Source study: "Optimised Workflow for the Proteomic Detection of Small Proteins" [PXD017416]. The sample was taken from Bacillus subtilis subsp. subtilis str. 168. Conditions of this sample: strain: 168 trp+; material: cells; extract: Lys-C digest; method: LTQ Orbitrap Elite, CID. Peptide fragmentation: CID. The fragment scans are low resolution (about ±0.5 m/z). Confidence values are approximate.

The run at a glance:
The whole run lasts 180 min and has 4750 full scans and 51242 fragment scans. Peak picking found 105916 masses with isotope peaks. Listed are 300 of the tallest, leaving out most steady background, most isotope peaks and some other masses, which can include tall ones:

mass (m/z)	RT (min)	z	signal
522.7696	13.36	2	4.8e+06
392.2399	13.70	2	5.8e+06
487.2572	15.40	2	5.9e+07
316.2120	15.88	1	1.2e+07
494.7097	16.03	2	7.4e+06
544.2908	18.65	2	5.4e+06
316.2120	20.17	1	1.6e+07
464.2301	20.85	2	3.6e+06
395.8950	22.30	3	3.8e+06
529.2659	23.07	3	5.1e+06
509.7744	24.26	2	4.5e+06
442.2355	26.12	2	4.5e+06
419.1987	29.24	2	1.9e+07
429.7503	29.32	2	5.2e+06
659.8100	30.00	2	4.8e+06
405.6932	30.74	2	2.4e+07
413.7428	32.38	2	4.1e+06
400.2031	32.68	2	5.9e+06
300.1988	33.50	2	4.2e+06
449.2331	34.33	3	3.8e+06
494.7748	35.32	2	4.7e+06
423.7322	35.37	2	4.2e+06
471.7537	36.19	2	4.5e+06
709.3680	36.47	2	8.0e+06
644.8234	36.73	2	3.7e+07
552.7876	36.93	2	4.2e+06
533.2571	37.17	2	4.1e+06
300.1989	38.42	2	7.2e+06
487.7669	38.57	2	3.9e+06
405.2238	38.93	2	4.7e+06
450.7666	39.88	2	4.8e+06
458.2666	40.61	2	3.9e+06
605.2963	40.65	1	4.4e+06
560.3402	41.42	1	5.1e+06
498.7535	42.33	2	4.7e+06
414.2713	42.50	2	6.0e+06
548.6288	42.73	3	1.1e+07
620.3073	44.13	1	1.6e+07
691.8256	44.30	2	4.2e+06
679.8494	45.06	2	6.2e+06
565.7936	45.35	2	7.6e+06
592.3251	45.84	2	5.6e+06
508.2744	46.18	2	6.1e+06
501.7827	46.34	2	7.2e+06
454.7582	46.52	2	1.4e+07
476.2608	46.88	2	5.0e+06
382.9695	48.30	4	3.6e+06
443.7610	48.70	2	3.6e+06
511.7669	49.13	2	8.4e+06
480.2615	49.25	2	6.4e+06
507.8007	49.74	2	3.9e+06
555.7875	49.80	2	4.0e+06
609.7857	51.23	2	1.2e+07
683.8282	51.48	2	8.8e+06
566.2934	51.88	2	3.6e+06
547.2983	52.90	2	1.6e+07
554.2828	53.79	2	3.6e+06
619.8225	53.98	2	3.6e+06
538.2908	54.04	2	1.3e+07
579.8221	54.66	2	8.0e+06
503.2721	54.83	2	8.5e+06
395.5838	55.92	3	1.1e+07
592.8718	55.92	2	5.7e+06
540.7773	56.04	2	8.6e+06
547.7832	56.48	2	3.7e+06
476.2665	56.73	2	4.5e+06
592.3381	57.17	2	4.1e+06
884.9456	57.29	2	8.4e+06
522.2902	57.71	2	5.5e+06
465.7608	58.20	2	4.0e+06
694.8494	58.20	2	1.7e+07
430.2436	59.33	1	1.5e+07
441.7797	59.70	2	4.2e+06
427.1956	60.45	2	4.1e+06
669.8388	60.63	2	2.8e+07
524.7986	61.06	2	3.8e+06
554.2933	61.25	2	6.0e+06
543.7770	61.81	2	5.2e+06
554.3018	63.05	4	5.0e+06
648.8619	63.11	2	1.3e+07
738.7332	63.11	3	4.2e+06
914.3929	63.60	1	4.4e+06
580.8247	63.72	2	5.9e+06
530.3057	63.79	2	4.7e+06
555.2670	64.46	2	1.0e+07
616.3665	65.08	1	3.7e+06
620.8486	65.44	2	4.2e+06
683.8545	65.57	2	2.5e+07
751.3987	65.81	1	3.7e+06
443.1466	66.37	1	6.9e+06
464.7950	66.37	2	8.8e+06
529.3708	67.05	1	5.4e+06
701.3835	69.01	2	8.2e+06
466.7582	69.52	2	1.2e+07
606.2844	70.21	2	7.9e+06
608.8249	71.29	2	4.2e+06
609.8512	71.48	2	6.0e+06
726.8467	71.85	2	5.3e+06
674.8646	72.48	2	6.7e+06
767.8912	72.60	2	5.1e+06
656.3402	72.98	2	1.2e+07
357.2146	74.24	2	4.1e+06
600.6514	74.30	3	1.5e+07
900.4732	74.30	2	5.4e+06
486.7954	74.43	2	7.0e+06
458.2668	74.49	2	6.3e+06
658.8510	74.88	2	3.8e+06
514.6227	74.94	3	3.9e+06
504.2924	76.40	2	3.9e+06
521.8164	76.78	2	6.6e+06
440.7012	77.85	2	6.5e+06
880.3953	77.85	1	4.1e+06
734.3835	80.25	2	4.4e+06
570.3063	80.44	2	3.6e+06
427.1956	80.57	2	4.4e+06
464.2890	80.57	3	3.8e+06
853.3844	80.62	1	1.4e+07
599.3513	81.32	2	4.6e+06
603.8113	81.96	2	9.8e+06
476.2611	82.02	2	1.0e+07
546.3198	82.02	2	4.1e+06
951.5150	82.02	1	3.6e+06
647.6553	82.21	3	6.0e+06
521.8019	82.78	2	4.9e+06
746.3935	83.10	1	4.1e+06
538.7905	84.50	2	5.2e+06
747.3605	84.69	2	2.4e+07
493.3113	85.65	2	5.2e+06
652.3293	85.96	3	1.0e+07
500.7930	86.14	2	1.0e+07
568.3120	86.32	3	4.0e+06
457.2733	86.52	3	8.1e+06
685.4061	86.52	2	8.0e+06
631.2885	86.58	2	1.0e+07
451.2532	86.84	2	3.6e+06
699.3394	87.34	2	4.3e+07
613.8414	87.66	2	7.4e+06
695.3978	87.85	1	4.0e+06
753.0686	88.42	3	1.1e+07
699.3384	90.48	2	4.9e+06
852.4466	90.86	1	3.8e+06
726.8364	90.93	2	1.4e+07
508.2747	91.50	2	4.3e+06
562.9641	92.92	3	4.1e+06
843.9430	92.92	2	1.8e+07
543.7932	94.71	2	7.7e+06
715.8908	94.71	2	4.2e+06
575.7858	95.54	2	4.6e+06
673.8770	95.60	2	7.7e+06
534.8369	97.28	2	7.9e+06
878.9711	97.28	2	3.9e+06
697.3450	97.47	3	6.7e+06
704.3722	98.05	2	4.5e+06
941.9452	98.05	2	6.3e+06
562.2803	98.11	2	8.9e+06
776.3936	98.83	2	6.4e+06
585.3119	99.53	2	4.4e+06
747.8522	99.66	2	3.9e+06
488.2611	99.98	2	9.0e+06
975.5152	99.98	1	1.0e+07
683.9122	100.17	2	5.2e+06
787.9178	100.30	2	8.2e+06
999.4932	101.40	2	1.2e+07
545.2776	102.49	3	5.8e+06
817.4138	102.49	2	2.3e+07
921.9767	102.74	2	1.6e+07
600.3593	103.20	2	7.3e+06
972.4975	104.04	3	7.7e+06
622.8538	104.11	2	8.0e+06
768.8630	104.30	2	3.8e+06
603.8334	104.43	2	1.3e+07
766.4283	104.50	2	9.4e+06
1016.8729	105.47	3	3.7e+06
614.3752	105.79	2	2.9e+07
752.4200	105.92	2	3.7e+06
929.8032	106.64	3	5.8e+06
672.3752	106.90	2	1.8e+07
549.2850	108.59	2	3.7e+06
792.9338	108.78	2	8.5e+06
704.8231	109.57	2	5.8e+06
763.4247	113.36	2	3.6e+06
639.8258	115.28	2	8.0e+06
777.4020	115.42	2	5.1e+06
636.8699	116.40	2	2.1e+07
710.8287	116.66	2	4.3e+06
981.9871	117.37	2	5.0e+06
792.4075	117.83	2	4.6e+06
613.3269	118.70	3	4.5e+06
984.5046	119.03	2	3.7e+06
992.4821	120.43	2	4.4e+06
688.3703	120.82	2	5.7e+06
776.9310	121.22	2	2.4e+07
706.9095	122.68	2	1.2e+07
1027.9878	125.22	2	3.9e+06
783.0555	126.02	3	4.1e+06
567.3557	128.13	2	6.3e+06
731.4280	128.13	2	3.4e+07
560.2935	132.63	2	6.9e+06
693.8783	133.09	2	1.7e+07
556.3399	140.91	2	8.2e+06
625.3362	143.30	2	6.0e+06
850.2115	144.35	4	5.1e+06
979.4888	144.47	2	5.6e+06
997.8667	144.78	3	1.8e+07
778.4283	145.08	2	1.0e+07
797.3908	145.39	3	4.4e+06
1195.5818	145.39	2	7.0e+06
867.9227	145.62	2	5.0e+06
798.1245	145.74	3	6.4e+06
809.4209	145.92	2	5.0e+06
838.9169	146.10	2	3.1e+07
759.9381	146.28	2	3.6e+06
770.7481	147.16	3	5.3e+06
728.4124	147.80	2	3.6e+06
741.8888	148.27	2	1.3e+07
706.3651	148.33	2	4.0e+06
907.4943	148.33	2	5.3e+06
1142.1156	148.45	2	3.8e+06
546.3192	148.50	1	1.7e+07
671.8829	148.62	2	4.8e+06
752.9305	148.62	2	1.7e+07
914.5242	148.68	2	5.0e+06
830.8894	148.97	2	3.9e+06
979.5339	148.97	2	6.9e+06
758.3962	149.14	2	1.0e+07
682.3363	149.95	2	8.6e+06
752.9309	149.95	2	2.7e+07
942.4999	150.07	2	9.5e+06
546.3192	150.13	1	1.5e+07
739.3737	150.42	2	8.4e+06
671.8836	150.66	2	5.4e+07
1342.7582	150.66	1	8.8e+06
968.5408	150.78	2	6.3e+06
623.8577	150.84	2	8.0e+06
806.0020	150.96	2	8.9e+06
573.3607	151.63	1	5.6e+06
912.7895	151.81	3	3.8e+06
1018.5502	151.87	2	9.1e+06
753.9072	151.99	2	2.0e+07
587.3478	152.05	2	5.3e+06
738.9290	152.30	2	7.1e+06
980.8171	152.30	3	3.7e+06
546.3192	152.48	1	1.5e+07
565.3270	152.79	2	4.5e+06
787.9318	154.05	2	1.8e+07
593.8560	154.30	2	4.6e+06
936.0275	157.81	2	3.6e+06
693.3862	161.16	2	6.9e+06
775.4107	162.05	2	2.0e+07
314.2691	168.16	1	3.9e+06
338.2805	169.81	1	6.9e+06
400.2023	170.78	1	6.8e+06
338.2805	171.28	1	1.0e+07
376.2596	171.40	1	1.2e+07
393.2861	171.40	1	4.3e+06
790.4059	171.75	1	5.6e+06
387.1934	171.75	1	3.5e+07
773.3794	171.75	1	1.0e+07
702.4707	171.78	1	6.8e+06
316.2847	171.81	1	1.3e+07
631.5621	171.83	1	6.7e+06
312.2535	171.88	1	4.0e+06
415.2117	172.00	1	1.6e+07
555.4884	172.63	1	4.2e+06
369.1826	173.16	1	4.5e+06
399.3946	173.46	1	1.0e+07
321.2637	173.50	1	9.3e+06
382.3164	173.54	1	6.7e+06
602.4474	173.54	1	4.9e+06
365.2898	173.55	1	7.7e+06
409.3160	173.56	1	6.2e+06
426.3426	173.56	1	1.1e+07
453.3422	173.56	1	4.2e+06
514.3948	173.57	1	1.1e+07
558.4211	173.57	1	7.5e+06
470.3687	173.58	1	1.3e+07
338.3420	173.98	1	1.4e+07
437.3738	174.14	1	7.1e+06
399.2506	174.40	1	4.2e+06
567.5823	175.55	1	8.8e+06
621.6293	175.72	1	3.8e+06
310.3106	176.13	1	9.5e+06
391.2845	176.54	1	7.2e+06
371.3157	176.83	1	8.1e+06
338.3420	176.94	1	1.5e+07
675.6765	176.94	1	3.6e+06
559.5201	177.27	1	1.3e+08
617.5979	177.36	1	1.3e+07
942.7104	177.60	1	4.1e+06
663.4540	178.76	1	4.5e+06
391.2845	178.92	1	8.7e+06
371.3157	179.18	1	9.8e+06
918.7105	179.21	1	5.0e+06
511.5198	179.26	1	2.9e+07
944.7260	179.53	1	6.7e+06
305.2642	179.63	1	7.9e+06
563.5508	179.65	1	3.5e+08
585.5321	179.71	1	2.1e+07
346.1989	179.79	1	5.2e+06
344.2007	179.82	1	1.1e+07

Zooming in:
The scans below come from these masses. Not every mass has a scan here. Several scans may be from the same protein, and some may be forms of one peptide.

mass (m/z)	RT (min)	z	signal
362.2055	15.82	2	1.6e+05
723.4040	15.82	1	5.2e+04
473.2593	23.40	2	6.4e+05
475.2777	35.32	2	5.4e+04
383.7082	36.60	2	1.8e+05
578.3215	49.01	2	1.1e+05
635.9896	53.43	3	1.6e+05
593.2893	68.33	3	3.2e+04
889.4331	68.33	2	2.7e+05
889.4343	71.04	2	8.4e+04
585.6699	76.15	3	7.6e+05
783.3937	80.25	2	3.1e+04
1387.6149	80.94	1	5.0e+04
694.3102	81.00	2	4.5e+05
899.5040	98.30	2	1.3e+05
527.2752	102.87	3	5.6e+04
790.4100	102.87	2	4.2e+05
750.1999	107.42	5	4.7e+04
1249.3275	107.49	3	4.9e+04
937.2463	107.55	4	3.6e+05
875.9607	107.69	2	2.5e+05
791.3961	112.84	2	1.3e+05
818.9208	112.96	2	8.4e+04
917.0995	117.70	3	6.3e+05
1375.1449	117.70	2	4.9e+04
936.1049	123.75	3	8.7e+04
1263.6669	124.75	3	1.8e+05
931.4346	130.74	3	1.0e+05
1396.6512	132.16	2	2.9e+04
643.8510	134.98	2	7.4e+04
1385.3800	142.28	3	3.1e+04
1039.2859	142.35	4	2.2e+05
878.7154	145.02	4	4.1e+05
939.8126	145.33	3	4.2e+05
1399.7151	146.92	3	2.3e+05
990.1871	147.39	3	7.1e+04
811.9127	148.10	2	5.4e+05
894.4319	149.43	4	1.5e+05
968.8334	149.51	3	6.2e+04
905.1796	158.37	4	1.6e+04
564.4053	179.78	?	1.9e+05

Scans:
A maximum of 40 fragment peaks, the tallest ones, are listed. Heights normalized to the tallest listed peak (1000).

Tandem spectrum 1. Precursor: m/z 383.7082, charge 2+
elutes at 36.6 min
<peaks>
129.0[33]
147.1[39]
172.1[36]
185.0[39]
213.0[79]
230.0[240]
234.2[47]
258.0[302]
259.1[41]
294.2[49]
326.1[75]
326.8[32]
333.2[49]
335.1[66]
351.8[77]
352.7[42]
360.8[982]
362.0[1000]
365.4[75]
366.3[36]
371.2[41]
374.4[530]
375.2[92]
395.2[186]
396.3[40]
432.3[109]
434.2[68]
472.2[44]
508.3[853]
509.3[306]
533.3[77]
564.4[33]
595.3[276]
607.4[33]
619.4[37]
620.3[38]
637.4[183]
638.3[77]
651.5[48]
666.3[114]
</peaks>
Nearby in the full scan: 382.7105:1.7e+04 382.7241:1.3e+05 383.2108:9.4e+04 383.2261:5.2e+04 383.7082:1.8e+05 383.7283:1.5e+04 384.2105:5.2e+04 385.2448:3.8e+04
First choice: [Carbamyl]-GAYVVSK
Assignment confidence: 0.85
From: Transketolase (tkt, P45694)
Peak identities:
y1-H2O 129.0
y1 147.1
b2 172.1
y2 234.2
y3 333.2
b3 335.1
precursor-H2O 2+ 374.4
y4 432.3
b4 434.2
b5 533.3
y5 595.3
b6 620.3
y6 666.3

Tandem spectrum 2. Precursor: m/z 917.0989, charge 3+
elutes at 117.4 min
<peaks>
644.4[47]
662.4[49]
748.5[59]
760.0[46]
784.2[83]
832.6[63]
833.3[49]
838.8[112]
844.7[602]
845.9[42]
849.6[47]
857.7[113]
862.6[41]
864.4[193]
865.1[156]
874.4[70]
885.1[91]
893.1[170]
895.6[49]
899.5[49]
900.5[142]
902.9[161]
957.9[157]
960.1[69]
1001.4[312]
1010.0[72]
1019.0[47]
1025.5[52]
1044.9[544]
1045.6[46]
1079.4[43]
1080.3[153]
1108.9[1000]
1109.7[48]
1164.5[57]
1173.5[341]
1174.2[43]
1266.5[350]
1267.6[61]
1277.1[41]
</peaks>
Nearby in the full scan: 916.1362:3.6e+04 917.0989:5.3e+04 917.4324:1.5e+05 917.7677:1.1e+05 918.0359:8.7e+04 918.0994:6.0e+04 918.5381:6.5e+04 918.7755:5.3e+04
First choice: SMWEGASSEAFADQYEQLKPSFIK
Assignment confidence: 0.99
From: Protein YukE (yukE, C0SP85)
Peak identities:
b6 662.4
y12 2+ 748.5
y13 2+ 784.2
y7 832.6
y22 3+ 844.7
y14 2+ 857.7
y15 2+ 893.1
b16 2+ 895.6
y16 2+ 957.9
y17 2+ 1001.4
y18 2+ 1044.9
y19 2+ or b19 2+ 1080.3
y20 2+ 1108.9
y21 2+ 1173.5
y22 2+ 1266.5

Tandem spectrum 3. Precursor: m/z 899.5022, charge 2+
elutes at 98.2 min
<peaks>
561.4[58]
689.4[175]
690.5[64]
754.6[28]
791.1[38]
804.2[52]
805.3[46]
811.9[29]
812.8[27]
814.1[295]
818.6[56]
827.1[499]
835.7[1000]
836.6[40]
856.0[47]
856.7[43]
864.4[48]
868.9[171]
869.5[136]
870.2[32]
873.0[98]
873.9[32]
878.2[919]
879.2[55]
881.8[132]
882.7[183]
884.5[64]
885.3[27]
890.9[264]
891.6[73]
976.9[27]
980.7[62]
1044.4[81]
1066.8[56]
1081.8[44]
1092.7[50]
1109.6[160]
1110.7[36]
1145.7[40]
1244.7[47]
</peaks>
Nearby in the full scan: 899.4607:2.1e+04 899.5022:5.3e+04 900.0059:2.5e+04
First choice: [Carbamyl]-AGLIRVTPEELRAMAK
Assignment confidence: 0.35
From: Protein YukE (yukE, C0SP85), if the peptide is right
Peak identities:
y6 689.4
y6 M+1 690.5
b7 754.6
y14 2+ 814.1
y7 818.6
precursor-H2O 2+ 890.9
b9 980.7
y9 1044.4
b10-NH3 1092.7
b10 1109.6
b10 M+1 1110.7
y10 1145.7
y11 1244.7

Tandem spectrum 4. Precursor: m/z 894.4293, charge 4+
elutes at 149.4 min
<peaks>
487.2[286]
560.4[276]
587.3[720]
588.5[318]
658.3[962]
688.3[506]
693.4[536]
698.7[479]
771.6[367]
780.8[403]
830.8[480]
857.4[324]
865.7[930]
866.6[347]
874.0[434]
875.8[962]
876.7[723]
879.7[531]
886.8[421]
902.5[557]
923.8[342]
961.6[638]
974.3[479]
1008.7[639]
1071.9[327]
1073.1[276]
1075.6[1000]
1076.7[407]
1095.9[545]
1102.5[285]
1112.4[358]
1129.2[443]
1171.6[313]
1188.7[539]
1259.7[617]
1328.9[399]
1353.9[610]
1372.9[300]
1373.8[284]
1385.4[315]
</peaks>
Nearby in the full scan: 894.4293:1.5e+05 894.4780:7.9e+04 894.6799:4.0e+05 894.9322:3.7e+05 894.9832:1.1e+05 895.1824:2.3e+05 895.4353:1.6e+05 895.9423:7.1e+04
First choice: MSDLLQDVNQQLDQTANTLESTDQDIANQIRG
Assignment confidence: 0.90
From: Protein YukE (yukE, C0SP85)
Peak identities:
b5 560.4
y5 587.3
y6 658.3
b6 688.3
y7 771.6
b8 902.5
y17 2+ 923.8
y18 2+ 974.3
b18 2+ 1008.7
y20 2+ 1095.9

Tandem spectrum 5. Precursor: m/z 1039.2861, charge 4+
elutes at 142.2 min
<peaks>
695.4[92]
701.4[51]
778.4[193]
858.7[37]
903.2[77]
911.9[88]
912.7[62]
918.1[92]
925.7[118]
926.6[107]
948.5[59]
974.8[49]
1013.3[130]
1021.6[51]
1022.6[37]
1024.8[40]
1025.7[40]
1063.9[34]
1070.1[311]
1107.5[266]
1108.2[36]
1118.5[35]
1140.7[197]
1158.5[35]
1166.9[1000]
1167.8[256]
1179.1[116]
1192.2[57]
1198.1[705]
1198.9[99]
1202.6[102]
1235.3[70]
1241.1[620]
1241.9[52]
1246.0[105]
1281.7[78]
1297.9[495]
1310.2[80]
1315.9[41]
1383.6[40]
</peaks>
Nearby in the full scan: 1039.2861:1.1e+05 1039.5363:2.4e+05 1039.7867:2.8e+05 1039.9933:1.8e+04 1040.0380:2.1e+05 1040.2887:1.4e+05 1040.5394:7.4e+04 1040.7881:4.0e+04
First choice: YTGLEGDVLGIDRFGASAPGETIINEYGFSVPNVVNRVK
Assignment confidence: 0.90
From: Transketolase (tkt, P45694)
Peak identities:
b13 2+ 695.4
y21 3+ 778.4
b18 2+ 911.9
y16 2+ 918.1
y8 925.7
b9 948.5
y28 3+ 1013.3
y31 3+ 1107.5
b11 1118.5
y32 3+ 1140.7
y21 2+ 1166.9
y34 3+ 1198.1
y22 2+ 1202.6
y35 3+ 1241.1
y23 2+ 1246.0
y25 2+ 1310.2
y12 1315.9
y26 2+ 1383.6

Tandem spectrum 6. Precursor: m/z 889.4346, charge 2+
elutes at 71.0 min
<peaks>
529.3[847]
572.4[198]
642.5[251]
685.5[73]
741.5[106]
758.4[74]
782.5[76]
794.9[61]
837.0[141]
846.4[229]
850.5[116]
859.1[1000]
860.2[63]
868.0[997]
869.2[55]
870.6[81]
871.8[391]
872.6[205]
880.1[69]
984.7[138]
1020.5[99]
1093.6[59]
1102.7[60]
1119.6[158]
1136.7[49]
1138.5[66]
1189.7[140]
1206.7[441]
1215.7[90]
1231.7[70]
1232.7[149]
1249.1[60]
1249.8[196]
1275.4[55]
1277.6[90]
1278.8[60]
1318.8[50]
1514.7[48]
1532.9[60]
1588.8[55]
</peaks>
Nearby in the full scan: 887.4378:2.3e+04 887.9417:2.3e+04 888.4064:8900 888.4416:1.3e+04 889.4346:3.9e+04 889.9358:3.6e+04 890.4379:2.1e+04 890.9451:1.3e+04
First choice: QSDEYK[Carbamyl]NEVLPADVK
Assignment confidence: 0.75
Also possible: [Carbamyl]-QSDEYKNEVLPADVK (prob. 0.15)
From: Transketolase (tkt, P45694)
Peak identities, assuming the first:
y5 529.3
y6 642.5
y7 741.5
y8 870.6
y9 984.7
b8-NH3 1020.5
b9-NH3 1119.6
b9 1136.7
b10-H2O 1231.7
b10-NH3 1232.7
b10 1249.8
y11 1318.8
b13-H2O 1514.7
b13 1532.9

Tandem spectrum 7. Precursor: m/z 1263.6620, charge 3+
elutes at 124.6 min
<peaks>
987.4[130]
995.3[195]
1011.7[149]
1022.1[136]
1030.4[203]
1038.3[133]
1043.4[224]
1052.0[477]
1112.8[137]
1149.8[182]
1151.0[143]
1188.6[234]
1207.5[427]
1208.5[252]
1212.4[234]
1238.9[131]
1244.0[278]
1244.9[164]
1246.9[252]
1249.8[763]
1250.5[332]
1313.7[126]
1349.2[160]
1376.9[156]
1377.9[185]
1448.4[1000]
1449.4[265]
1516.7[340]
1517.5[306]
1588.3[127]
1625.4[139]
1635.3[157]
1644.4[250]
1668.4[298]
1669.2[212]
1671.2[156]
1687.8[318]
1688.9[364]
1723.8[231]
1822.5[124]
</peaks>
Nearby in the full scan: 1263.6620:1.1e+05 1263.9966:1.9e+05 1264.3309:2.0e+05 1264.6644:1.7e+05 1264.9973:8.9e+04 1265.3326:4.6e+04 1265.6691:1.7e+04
First choice: no confident match

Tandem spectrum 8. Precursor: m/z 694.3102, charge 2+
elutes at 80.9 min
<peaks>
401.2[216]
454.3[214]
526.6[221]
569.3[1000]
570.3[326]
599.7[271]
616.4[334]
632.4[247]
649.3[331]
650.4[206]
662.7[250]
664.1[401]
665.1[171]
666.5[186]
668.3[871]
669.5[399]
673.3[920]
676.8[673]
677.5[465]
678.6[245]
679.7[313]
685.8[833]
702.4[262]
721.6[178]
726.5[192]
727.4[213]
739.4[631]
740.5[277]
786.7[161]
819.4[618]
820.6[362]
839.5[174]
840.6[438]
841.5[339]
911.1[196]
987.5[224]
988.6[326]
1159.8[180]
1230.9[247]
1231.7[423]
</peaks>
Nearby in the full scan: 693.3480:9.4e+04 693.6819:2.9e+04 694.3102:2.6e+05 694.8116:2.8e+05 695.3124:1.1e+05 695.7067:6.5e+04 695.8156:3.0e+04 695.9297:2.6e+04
First choice: [Carbamyl]-NAGDFTAVDYSGK
Assignment confidence: 0.85
From: Transketolase (tkt, P45694)
Peak identities:
b4 401.2
y4 454.3
y5 569.3
y5 M+1 570.3
b6-NH3 632.4
b6 649.3
y6 668.3
y6 M+1 669.5
b7-H2O 702.4
y7 739.4
y7 M+1 740.5
b8 819.4
b8 M+1 820.6
y8 840.6
y9 987.5
y11 1159.8

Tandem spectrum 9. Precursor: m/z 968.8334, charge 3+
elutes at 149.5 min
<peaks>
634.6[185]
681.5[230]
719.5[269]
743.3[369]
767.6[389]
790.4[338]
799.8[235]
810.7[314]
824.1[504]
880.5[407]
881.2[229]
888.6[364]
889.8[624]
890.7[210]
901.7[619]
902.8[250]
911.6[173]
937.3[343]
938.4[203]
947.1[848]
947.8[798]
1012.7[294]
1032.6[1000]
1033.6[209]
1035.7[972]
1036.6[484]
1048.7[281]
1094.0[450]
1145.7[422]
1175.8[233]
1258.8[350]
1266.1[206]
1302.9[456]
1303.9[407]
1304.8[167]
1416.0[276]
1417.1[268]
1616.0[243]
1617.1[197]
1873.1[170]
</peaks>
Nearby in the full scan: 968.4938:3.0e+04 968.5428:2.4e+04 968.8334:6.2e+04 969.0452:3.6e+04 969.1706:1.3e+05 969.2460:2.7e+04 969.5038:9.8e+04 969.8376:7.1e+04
First choice: unidentified

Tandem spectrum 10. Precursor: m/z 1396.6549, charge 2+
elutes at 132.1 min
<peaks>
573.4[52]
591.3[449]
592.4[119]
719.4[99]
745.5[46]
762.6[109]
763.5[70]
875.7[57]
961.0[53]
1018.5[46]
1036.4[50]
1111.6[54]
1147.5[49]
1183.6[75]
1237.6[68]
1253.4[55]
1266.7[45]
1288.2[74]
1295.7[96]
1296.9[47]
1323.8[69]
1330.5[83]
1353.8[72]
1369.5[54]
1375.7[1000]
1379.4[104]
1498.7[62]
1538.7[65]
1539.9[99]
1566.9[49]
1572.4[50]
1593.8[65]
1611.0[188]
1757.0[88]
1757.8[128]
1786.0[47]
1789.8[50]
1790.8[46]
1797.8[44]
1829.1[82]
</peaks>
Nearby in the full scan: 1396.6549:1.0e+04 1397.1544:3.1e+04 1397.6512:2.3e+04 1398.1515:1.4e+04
First choice: SMWEGASSEAFADQYEQLK[Carbamyl]PSFIK
Assignment confidence: 0.40
From: Protein YukE (yukE, C0SP85), if the peptide is right
Peak identities:
b5 or y5 591.3
y6-NH3 745.5
y6 762.6
y7 875.7
b10-H2O 1018.5
b10 1036.4
b11 1183.6
b12-NH3 1237.6
y10 1295.7
y10 M+1 1296.9
b23 2+ 1323.8
b13 1369.5
y12 1538.7
y14 1757.0
b16 1789.8
b16 M+1 1790.8

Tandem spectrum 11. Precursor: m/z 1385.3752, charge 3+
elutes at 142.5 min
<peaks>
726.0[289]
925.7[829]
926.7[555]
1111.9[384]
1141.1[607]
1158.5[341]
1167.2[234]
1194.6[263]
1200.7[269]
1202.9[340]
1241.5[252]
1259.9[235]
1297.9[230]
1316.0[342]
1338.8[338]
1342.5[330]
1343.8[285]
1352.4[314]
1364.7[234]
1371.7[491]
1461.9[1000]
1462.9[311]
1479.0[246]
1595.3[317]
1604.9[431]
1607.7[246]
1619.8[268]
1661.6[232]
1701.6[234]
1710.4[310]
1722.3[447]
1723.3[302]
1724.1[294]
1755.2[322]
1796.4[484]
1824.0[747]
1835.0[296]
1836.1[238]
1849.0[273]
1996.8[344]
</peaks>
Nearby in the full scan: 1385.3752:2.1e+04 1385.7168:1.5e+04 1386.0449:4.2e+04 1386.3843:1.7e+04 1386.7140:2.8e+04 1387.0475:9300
First choice: YTGLEGDVLGIDRFGASAPGETIINEYGFSVPNVVNRVK
Assignment confidence: 0.60
From: Transketolase (tkt, P45694), if the peptide is right
Peak identities:
y8 925.7
y8 M+1 926.7
y10 1111.9
y12 1316.0
b26 2+ 1338.8
y13 1479.0
y15 1722.3
y15 M+1 1723.3
y34 2+ 1796.4
y16 1835.0
y16 M+1 1836.1

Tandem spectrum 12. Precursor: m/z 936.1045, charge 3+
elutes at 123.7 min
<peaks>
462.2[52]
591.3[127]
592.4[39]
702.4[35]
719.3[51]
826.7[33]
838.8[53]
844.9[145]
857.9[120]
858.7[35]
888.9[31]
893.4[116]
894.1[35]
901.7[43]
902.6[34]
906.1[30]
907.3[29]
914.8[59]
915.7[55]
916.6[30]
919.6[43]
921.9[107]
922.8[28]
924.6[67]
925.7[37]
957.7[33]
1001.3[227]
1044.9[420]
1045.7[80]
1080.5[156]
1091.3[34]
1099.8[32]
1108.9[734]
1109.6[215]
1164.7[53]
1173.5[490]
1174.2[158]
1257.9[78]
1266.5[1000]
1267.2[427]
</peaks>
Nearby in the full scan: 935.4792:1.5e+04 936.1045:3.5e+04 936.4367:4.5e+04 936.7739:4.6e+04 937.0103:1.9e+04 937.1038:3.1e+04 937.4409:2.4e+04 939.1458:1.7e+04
First choice: [Carbamidomethyl]-SMWEGASSEAFADQYEQLKPSFIK
Assignment confidence: 0.35
From: Protein YukE (yukE, C0SP85), if the peptide is right
Peak identities:
b3 462.2
y5 591.3
y5 M+1 592.4
y6-NH3 702.4
b6 719.3
y14 2+ 857.9
b8 893.4
y16 2+ 957.7
y17 2+ 1001.3
y18 2+ or b18 2+ 1044.9
y19 2+ 1080.5
y20 2+ or b19 2+ 1108.9
y21 2+ 1173.5
y22 2+ 1266.5

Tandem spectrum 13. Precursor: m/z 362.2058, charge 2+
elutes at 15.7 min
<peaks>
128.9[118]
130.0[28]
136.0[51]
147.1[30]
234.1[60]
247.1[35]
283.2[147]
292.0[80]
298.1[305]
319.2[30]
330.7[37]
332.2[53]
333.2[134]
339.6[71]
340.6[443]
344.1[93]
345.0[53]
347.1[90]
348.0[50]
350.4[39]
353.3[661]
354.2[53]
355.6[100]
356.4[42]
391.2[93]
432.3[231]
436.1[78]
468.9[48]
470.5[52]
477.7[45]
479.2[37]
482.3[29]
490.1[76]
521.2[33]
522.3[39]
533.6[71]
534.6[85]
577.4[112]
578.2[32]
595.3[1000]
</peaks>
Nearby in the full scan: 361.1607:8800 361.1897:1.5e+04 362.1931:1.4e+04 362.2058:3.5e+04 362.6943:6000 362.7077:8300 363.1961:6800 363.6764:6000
Relative to scan 1, this peptide measures about 43.00 Da lighter. Shared peaks include that scan's y1, y2, y3, y4 and y5. Shifted by that mass: that scan's b2 to 128.9, b3 to 292.0, b4 to 391.2, b6 to 577.4.
First choice: GAYVVSK
Assignment confidence: 0.99
From: Transketolase (tkt, P45694)
Peak identities:
b2 128.9
imm Y 136.0
y1 147.1
y2 234.1
b3 292.0
y5 2+ 298.1
y3 333.2
precursor-H2O 2+ 353.3
b4 391.2
y4 432.3
b6 577.4
y5 595.3

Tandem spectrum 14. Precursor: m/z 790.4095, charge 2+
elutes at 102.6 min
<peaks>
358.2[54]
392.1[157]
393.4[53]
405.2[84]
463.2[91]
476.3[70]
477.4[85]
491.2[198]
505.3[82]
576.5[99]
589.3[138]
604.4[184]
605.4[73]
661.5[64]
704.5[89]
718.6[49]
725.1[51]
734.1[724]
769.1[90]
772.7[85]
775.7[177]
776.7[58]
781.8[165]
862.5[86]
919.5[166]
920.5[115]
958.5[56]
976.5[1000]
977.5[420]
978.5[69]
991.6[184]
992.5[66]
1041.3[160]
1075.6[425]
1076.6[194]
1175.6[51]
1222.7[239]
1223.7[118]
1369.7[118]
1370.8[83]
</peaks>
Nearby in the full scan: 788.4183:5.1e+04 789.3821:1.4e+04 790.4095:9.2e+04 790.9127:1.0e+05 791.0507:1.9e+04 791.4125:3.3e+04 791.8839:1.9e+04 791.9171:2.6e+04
First choice: IPFFVGGSADLAGSNK
Assignment confidence: 0.99
From: Transketolase (tkt, P45694)
Peak identities:
b3 358.2
y4 405.2
y5 476.3
a4 477.4
b4 505.3
a5 576.5
y6 589.3
b5 604.4
b5 M+1 605.4
b6 661.5
y7 704.5
b7 718.6
y15-H2O 2+ 725.1
y15 2+ 734.1
precursor-H2O 2+ 781.8
y9 862.5
y10 919.5
y10 M+1 920.5
y11-H2O 958.5
y11 976.5
y11 M+1 977.5
b10 991.6
b10 M+1 992.5
y12 1075.6
y12 M+1 1076.6
b12 1175.6
y13 1222.7
y13 M+1 1223.7
y14 1369.7
y14 M+1 1370.8

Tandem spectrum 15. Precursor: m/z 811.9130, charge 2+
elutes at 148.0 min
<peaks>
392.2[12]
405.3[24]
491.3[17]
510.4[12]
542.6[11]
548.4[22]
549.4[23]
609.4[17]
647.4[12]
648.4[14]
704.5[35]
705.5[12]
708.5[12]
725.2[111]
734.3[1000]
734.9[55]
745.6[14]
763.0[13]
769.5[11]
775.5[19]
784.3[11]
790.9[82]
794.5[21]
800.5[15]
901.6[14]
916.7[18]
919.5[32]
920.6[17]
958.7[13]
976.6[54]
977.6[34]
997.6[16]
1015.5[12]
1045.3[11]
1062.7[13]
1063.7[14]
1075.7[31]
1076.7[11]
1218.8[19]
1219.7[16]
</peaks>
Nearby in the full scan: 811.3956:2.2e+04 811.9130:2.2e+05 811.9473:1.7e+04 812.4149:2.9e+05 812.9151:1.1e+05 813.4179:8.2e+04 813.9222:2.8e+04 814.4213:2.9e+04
First choice: [Carbamyl]-IPFFVGGSADLAGSNK
Assignment confidence: 0.40
From: Transketolase (tkt, P45694), if the peptide is right
Peak identities:
y4 405.3
b4 548.4
y15-H2O 2+ 725.2
y15 2+ 734.3
y11 976.6
y11 M+1 977.6
y12 1075.7
y12 M+1 1076.7

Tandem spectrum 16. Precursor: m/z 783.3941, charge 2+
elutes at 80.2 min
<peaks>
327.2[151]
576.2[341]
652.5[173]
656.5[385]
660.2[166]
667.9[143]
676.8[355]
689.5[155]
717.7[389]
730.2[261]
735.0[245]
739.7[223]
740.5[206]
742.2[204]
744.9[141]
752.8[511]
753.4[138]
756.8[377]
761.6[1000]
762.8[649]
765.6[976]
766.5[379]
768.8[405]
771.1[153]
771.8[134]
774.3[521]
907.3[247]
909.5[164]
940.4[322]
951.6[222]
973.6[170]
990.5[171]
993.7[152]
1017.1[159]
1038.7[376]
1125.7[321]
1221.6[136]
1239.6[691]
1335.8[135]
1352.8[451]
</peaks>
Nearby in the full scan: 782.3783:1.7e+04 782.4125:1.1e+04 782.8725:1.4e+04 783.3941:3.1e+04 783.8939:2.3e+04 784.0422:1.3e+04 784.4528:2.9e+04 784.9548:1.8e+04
First choice: NVINSSDFLTAEQK
Assignment confidence: 0.99
From: Uncharacterized protein YhgE (yhgE, P32399)
Peak identities:
b3 327.2
y5 576.2
y12 2+ 676.8
y6 689.5
precursor-H2O 2+ 774.3
y8 951.6
b9-NH3 973.6
b9 990.5
y9 1038.7
y10 1125.7
y11-H2O 1221.6
y11 1239.6
y12-NH3 1335.8
y12 1352.8

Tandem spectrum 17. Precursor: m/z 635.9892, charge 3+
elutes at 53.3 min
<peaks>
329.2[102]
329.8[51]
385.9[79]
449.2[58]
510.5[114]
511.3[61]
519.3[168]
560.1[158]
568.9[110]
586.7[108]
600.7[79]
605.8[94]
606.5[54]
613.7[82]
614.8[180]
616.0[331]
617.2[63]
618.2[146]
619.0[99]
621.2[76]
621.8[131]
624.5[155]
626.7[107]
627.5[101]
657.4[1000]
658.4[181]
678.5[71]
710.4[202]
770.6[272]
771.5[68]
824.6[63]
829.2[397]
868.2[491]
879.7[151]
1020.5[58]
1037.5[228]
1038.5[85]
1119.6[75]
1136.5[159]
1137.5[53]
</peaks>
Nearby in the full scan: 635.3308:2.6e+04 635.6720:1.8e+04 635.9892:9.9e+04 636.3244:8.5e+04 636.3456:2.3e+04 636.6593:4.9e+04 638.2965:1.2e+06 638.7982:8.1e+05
First choice: [Carbamyl]-QSDEYKNEVLPADVKK
Assignment confidence: 0.40
From: Transketolase (tkt, P45694), if the peptide is right
Peak identities:
y6 2+ 329.2
y7 2+ 385.9
b8 2+ 519.3
b9 2+ 568.9
y11 2+ 621.2
y6 657.4
y6 M+1 658.4
y7 770.6
y7 M+1 771.5
y14 2+ 824.6
y15 2+ 868.2
b8-NH3 1020.5
b8 1037.5
b8 M+1 1038.5
b9-NH3 1119.6
b9 1136.5
b9 M+1 1137.5

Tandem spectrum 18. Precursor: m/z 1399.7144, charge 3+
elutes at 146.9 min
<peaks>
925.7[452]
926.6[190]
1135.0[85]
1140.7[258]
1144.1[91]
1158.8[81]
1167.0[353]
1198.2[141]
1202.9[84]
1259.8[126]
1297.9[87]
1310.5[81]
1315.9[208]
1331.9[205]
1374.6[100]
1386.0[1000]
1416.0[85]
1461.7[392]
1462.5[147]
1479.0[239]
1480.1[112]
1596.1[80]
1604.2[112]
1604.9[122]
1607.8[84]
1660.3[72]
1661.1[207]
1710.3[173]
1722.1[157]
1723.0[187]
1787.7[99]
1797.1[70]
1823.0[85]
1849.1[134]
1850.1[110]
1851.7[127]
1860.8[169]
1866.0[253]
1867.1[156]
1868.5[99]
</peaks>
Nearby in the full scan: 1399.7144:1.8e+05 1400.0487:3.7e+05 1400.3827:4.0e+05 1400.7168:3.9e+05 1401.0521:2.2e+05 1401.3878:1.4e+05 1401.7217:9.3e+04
First choice: [Carbamyl]-YTGLEGDVLGIDRFGASAPGETIINEYGFSVPNVVNRVK
Assignment confidence: 0.35
From: Transketolase (tkt, P45694), if the peptide is right
Peak identities:
y8 925.7
y8 M+1 926.6
y32 3+ 1140.7
y21 2+ 1167.0
y12-H2O 1297.9
y12 1315.9
y27 2+ 1461.7
y13 1479.0
y13 M+1 1480.1
y30 2+ 1604.2
y31 2+ 1660.3
y32 2+ 1710.3
y15 1722.1
y15 M+1 1723.0
b18-NH3 1849.1
b18-NH3 M+1 1850.1
y35-H2O 2+ 1851.7
y35 2+ 1860.8
b18 1866.0
b18 M+1 1867.1

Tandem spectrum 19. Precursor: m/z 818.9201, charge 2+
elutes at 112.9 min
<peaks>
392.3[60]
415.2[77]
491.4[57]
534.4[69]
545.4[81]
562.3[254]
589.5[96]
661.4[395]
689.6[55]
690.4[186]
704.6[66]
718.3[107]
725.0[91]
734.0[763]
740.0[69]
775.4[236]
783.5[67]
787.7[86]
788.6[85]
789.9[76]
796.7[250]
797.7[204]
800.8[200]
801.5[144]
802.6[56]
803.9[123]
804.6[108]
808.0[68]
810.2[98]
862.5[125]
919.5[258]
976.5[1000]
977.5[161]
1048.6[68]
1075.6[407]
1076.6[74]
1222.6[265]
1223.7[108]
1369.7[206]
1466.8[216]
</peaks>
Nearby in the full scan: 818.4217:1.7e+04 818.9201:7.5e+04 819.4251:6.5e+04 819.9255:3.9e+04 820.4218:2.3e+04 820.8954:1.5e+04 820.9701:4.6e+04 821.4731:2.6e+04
Against scan 14, the neutral mass is about 57.02 Da heavier. Recurring here: scan 14's y6, y10, y11, y12, y13, y14 and y15 2+. Shifted by that mass: that scan's b3 to 415.2, b4 to 562.3, b5 to 661.4, b6 to 718.3, b10 to 1048.6.
First choice: [Carbamidomethyl]-IPFFVGGSADLAGSNK
Assignment confidence: 0.85
From: Transketolase (tkt, P45694)
Peak identities:
b3 415.2
a4 534.4
b4 562.3
y6 589.5
b5 661.4
a6 690.4
b6 718.3
y15-H2O 2+ 725.0
y15 2+ 734.0
b7 or y8 775.4
precursor-H2O 2+ 810.2
y9 or b8 862.5
y10 919.5
y11 976.5
y11 M+1 977.5
b10 1048.6
y12 1075.6
y12 M+1 1076.6
y13 1222.6
y13 M+1 1223.7
y14 1369.7
y15 1466.8

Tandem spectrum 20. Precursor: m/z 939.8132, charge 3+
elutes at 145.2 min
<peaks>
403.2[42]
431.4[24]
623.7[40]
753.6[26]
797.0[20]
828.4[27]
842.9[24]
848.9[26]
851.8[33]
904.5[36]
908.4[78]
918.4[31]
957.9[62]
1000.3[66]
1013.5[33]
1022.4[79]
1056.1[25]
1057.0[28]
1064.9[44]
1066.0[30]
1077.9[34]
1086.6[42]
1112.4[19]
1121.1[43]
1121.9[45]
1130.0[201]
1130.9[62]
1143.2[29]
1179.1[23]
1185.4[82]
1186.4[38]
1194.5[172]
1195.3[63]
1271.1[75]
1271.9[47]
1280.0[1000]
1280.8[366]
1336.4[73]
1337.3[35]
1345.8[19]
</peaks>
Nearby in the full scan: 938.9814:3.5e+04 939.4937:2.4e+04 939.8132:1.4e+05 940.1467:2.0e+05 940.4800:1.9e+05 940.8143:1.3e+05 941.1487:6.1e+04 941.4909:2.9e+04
First choice: [Gln->pyro-Glu]-QYGVESQEVLNQVDRLNRMISDLK
Assignment confidence: 0.99
From: Protein YukE (yukE, C0SP85)
Peak identities:
a4 403.2
b4 431.4
b8 904.5
y17 2+ 1022.4
y19 2+ 1130.0
y20-H2O 2+ 1185.4
y20 2+ 1194.5
b22 2+ 1280.0
b23 2+ 1336.4

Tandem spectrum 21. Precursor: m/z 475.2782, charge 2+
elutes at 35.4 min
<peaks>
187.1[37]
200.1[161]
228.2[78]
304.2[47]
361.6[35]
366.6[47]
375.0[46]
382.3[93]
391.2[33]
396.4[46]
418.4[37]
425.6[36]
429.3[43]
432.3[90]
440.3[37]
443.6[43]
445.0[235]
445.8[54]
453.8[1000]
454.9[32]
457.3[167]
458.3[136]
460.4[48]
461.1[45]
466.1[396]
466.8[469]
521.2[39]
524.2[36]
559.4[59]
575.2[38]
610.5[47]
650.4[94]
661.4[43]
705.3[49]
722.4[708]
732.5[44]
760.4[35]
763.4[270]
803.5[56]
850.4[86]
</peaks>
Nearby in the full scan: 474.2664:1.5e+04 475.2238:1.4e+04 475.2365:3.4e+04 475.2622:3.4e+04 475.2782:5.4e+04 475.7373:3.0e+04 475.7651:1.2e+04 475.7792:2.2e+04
First choice: [Carbamyl]-FISLWLK
Assignment confidence: 0.30
From: Uncharacterized protein YqxJ (yqxJ, P24809), if the peptide is right
Peak identities:
b2 304.2
b3 391.2
y3-NH3 429.3
precursor-H2O 2+ 466.1
y4 559.4
b6 803.5

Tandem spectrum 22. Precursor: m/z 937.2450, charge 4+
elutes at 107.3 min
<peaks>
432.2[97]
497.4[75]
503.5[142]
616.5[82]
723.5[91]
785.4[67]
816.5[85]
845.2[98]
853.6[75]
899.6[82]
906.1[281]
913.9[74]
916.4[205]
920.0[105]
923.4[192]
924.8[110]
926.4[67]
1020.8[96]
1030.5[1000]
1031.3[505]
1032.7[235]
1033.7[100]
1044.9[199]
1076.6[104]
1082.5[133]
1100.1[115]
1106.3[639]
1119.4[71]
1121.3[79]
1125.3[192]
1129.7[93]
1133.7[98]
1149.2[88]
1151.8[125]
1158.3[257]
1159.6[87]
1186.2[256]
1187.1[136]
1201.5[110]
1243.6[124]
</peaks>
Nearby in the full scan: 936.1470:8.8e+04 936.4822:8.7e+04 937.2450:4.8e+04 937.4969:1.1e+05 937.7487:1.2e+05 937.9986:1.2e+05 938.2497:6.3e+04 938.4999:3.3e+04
First choice: LAVQSTDHPTALVLTRQNLPTIDQTSEEALAGVEK
Assignment confidence: 0.90
From: Transketolase (tkt, P45694)
Peak identities:
y4 432.2
y5 503.5
y6 616.5
y8 816.5
b17 2+ 916.4
b28 3+ 1020.8
b19 2+ 1030.5
y10 1032.7
y10 M+1 1033.7
y20 2+ 1100.1
y11 1133.7
b23 2+ or y12-H2O 1243.6

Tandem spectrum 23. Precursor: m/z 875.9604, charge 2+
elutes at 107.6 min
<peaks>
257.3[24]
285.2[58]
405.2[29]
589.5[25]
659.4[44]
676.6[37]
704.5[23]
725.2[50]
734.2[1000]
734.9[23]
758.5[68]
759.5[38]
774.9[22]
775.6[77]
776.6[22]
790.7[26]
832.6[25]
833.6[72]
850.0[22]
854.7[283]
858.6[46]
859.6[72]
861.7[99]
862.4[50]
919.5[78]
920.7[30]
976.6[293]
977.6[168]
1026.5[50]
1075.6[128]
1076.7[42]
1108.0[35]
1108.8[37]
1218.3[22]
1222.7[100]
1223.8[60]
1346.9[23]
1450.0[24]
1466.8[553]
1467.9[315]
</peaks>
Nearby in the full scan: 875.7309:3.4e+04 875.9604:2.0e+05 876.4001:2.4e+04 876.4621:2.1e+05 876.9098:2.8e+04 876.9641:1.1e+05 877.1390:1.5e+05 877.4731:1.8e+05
Relative to scan 19, this peptide measures about 114.08 Da heavier. The peaks in common include scan 19's y6, y10, y12, y13, y15 and y15 2+. Shifted by that mass: scan 19's b6 to 832.6 (b7 here).
First choice: [Carbamyl]-KIPFFVGGSADLAGSNK
Assignment confidence: 0.70
Also possible: K[Carbamyl]IPFFVGGSADLAGSNK (prob. 0.15)
From: Transketolase (tkt, P45694)
Peak identities, assuming the first:
a2 257.3
b2 285.2
y4 405.2
y6 589.5
b5-NH3 659.4
y7 704.5
y15 2+ 734.2
y16 2+ 790.7
b7 832.6
y9 862.4
y10 919.5
y10 M+1 920.7
y11 or b9 976.6
y12 1075.6
y12 M+1 1076.7
y13 1222.7
y13 M+1 1223.8
b13 1346.9
y15 1466.8
y15 M+1 1467.9

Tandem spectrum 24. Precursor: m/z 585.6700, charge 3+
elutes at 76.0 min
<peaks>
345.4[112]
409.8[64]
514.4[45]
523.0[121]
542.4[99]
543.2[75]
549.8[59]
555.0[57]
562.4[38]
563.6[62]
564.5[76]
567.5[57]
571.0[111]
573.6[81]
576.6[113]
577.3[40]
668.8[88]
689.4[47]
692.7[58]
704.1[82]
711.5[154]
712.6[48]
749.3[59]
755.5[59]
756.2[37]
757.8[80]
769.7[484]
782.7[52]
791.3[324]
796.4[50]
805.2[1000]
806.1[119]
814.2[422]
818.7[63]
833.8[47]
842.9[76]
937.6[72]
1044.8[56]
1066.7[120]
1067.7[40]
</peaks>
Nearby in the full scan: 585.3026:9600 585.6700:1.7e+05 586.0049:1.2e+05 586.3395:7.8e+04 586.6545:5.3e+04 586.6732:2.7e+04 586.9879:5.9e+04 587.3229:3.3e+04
First choice: AGLIRVTPEELRAMAK
Assignment confidence: 0.99
From: Protein YukE (yukE, C0SP85)
Peak identities:
y6 2+ 345.4
y9 2+ 523.0
y10-H2O 2+ 564.5
y10 2+ 573.6
y5 576.6
b12 2+ 668.8
y6 689.4
b13 2+ 704.1
b7 711.5
b7 M+1 712.6
y13 2+ 757.8
b14 2+ 769.7
b15 2+ 805.2
y14 2+ 814.2
y7 818.7
b9 937.6
b10 1066.7
b10 M+1 1067.7

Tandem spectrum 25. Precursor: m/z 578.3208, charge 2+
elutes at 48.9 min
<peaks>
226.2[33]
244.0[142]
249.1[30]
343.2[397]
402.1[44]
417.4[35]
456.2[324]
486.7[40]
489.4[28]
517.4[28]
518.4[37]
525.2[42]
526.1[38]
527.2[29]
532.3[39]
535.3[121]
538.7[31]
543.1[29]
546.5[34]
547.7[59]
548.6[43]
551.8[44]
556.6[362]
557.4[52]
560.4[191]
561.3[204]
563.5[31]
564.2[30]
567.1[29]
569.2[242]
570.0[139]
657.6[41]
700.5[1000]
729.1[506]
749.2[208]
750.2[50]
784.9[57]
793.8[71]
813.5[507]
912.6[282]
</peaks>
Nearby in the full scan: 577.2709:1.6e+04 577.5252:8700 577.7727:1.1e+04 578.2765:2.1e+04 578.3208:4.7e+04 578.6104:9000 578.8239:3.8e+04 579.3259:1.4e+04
First choice: NEVLPADVK[Carbamyl]K
Assignment confidence: 0.65
Also possible: NEVLPADVKK[Carbamyl] (prob. 0.20)
From: Transketolase (tkt, P45694)
Peak identities, assuming the first:
b2-H2O 226.2
b2 244.0
b3 343.2
y3 417.4
b4 456.2
y4 532.3
b5-H2O 535.3
precursor-H2O 2+ 569.2
y6 700.5
y7 813.5
y8 912.6

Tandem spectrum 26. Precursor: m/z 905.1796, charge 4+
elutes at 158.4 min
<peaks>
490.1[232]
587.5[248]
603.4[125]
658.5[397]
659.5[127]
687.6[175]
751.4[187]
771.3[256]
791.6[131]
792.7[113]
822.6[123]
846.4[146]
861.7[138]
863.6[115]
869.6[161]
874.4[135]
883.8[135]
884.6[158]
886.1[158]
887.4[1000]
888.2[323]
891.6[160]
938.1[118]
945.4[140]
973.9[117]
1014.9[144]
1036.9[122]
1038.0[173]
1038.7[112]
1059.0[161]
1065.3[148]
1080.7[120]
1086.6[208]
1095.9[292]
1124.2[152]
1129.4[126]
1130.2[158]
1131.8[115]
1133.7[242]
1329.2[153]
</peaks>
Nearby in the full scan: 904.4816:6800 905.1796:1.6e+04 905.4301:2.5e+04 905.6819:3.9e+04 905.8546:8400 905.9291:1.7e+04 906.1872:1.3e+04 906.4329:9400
Against scan 4, the neutral mass is about 43.00 Da heavier. Shared peaks include that scan's y5, y6, y7, y18 2+ and y20 2+. Shifted by that mass: scan 4's b8 to 945.4.
First choice: [Carbamyl]-MSDLLQDVNQQLDQTANTLESTDQDIANQIRG
Assignment confidence: 0.85
From: Protein YukE (yukE, C0SP85)
Peak identities:
b4 490.1
y5 587.5
y6 658.5
y6 M+1 659.5
y7 771.3
b7 846.4
b8 945.4
y18 2+ 973.9
y19 2+ 1038.0
b19 2+ or y20-H2O 2+ 1086.6
y20 2+ 1095.9
y10 1129.4

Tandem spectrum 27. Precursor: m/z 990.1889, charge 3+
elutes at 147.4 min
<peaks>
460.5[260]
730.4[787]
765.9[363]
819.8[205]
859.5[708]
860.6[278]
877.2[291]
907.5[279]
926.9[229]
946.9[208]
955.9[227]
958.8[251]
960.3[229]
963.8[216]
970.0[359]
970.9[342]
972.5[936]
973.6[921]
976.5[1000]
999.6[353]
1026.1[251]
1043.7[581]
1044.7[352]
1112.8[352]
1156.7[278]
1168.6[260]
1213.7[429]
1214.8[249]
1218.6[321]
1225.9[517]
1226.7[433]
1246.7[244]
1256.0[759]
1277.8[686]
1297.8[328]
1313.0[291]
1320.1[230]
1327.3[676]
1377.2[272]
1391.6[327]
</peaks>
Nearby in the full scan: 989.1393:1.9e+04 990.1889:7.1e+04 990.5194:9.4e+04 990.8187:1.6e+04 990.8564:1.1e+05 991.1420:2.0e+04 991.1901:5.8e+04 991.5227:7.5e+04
First choice: unassigned

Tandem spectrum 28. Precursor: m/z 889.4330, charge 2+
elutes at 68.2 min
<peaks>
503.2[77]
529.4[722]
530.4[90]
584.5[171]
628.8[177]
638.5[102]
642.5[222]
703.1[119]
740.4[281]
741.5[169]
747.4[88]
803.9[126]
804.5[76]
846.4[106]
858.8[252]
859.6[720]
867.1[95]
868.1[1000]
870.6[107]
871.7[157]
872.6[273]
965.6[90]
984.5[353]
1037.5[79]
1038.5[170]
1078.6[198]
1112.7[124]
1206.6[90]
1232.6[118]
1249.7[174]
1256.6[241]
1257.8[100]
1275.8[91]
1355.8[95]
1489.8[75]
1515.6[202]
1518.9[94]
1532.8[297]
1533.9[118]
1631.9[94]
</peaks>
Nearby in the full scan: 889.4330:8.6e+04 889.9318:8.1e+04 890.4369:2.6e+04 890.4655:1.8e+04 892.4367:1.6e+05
First choice: [Carbamyl]-QSDEYKNEVLPADVK
Assignment confidence: 0.90
From: Transketolase (tkt, P45694)
Peak identities:
b4 503.2
y5 529.4
y5 M+1 530.4
y11 2+ 638.5
y6 642.5
y12 2+ 703.1
y7 741.5
y14 2+ 803.9
y8 870.6
y9 984.5
b8 1037.5
y10 1112.7
b10-NH3 1232.6
b10 1249.7
y11 1275.8
b13-NH3 1515.6
b13 1532.8
b13 M+1 1533.9
b14 1631.9

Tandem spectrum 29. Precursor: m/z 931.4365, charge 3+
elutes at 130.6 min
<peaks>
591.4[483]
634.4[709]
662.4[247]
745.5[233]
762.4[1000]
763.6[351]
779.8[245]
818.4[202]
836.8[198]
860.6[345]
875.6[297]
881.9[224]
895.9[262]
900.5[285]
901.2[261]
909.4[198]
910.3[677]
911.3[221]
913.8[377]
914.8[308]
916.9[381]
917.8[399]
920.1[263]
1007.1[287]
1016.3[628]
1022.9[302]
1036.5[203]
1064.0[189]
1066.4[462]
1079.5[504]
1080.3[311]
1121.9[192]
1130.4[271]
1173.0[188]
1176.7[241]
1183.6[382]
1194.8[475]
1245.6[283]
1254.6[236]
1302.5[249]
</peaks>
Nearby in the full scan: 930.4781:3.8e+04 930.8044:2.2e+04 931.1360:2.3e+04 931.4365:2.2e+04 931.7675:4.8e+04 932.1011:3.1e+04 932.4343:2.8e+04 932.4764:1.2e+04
First choice: none found

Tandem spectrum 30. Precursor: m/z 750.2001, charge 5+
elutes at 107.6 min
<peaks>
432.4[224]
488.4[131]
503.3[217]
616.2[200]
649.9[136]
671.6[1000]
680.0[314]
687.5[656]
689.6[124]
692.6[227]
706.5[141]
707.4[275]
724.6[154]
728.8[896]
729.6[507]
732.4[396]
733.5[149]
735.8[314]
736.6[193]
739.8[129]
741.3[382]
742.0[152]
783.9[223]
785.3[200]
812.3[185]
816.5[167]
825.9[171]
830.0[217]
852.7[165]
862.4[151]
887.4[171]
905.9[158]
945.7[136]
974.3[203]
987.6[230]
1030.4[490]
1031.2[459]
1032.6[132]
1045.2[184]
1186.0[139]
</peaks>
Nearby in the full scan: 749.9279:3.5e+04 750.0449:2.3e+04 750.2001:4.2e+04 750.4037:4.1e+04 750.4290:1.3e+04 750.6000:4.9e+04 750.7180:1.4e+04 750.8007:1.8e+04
First choice: LAVQSTDHPTALVLTRQNLPTIDQTSEEALAGVEK as its M+1 isotope
Assignment confidence: 0.85
From: Transketolase (tkt, P45694)
Peak identities:
y4 432.4
y5 503.3
y6 616.2
y7 687.5
y8 816.5
b16 2+ or b8 852.7
y9 945.7
b19 2+ 1030.4
y10 1032.6
b22 2+ 1186.0

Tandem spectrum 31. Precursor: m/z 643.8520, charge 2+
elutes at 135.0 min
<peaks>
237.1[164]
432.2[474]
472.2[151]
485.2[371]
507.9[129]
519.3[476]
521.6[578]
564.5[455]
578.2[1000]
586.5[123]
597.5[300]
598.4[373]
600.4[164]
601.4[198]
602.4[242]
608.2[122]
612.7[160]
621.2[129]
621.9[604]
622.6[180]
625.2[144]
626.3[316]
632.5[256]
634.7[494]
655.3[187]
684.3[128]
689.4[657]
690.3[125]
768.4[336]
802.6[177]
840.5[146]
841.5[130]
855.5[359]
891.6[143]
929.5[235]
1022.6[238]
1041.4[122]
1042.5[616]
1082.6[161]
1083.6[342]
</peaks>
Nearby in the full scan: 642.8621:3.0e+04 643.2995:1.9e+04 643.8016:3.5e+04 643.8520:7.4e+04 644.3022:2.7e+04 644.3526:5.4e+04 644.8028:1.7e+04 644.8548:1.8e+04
First choice: [Carbamyl]-IAADALGLSDIGK
Assignment confidence: 0.90
From: Uncharacterized protein YvbH (yvbH, O32245)
Peak identities:
y4 432.2
b5 485.2
y5 519.3
b6 598.4
y6 632.5
precursor-H2O 2+ 634.7
b7 655.3
y7 689.4
y7 M+1 690.3
b8 768.4
y8 802.6
b9 855.5
b11 1083.6

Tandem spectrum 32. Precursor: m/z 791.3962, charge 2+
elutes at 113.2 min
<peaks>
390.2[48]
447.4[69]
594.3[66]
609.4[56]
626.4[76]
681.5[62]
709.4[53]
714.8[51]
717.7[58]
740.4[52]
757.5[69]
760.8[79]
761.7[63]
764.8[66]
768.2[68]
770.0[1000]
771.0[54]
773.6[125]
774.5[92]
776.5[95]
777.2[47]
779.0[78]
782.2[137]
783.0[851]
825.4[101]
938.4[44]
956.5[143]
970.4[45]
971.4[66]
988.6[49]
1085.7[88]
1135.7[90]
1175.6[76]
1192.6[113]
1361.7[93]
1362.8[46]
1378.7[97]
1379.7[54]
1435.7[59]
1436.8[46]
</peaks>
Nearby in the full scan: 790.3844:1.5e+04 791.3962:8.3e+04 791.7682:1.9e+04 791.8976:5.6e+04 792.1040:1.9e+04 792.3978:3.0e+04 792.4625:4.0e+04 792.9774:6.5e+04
First choice: [Carbamyl]-RLAIEMGSSFGWGK
Assignment confidence: 0.80
From: Transketolase (tkt, P45694), if the peptide is right
Peak identities:
y3 390.2
y4 447.4
y5 594.3
b5-NH3 609.4
b5 626.4
y6 681.5
b6-NH3 740.4
b6 757.5
y7 768.2
precursor-H2O 2+ 782.2
y8 825.4
y9-H2O 938.4
y9 956.5
b9-H2O 970.4
b9 988.6
y10 1085.7
b10 1135.7
b11-NH3 1175.6
b11 1192.6
b12-NH3 1361.7
b12-NH3 M+1 1362.8
b12 1378.7
b12 M+1 1379.7
b13 1435.7
b13 M+1 1436.8

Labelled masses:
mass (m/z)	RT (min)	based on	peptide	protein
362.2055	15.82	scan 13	GAYVVSK	tkt
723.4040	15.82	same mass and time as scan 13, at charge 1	GAYVVSK	tkt
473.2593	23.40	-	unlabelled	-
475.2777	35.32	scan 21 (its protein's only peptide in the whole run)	[Carbamyl]-FISLWLK (only a guess)	yqxJ, if the peptide is right (rests on one peptide)
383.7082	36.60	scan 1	[Carbamyl]-GAYVVSK	tkt
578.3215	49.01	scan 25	NEVLPADVK[Carbamyl]K (site uncertain)	tkt
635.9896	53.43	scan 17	[Carbamyl]-QSDEYKNEVLPADVKK (only a guess)	tkt, if the peptide is right
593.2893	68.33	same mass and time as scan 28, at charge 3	[Carbamyl]-QSDEYKNEVLPADVK	tkt
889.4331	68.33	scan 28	[Carbamyl]-QSDEYKNEVLPADVK	tkt
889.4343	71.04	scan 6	QSDEYK[Carbamyl]NEVLPADVK (site uncertain)	tkt
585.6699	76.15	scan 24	AGLIRVTPEELRAMAK	yukE
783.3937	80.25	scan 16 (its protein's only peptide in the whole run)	NVINSSDFLTAEQK	yhgE (rests on one peptide)
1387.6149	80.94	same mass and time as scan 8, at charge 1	[Carbamyl]-NAGDFTAVDYSGK	tkt
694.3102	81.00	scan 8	[Carbamyl]-NAGDFTAVDYSGK	tkt
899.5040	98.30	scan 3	[Carbamyl]-AGLIRVTPEELRAMAK (only a guess)	yukE, if the peptide is right
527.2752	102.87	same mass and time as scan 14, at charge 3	IPFFVGGSADLAGSNK	tkt
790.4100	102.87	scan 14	IPFFVGGSADLAGSNK	tkt
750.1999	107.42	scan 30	LAVQSTDHPTALVLTRQNLPTIDQTSEEALAGVEK as its M+1 isotope	tkt
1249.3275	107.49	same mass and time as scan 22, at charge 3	LAVQSTDHPTALVLTRQNLPTIDQTSEEALAGVEK	tkt
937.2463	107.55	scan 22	LAVQSTDHPTALVLTRQNLPTIDQTSEEALAGVEK	tkt
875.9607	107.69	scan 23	[Carbamyl]-KIPFFVGGSADLAGSNK (site uncertain)	tkt
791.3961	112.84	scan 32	[Carbamyl]-RLAIEMGSSFGWGK (uncertain)	tkt, if the peptide is right
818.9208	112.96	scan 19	[Carbamidomethyl]-IPFFVGGSADLAGSNK	tkt
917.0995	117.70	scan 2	SMWEGASSEAFADQYEQLKPSFIK	yukE
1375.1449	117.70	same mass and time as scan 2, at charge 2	SMWEGASSEAFADQYEQLKPSFIK	yukE
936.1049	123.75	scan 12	[Carbamidomethyl]-SMWEGASSEAFADQYEQLKPSFIK (only a guess)	yukE, if the peptide is right
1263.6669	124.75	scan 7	unlabelled	-
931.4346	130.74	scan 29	unlabelled	-
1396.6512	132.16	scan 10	SMWEGASSEAFADQYEQLK[Carbamyl]PSFIK (only a guess)	yukE, if the peptide is right
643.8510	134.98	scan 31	[Carbamyl]-IAADALGLSDIGK	yvbH
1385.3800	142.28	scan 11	YTGLEGDVLGIDRFGASAPGETIINEYGFSVPNVVNRVK (uncertain)	tkt, if the peptide is right
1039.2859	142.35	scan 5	YTGLEGDVLGIDRFGASAPGETIINEYGFSVPNVVNRVK	tkt
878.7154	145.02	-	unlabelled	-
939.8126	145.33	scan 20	[Gln->pyro-Glu]-QYGVESQEVLNQVDRLNRMISDLK	yukE
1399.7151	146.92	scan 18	[Carbamyl]-YTGLEGDVLGIDRFGASAPGETIINEYGFSVPNVVNRVK (only a guess)	tkt, if the peptide is right
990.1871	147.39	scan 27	unlabelled	-
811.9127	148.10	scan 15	[Carbamyl]-IPFFVGGSADLAGSNK (only a guess)	tkt, if the peptide is right
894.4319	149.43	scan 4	MSDLLQDVNQQLDQTANTLESTDQDIANQIRG	yukE
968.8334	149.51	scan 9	unlabelled	-
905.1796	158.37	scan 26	[Carbamyl]-MSDLLQDVNQQLDQTANTLESTDQDIANQIRG	yukE
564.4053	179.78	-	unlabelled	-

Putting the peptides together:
- Scans 1, 5, 6, 8, 13, 14, 19, 22, 23, 25, 28 and 30: 8 peptides of Transketolase (tkt, P45694). These scans cover residues 370-386, 391-403, 505-546, 594-609 and 624-662 of its 667 residues. Scans 11, 15, 17, 18 and 32 may belong here too.
- Scans 2, 4, 20, 24 and 26: 4 peptides of Protein YukE (yukE, C0SP85). These scans cover residues 2-97 of its 97 residues. Scans 3, 10 and 12 may belong here too.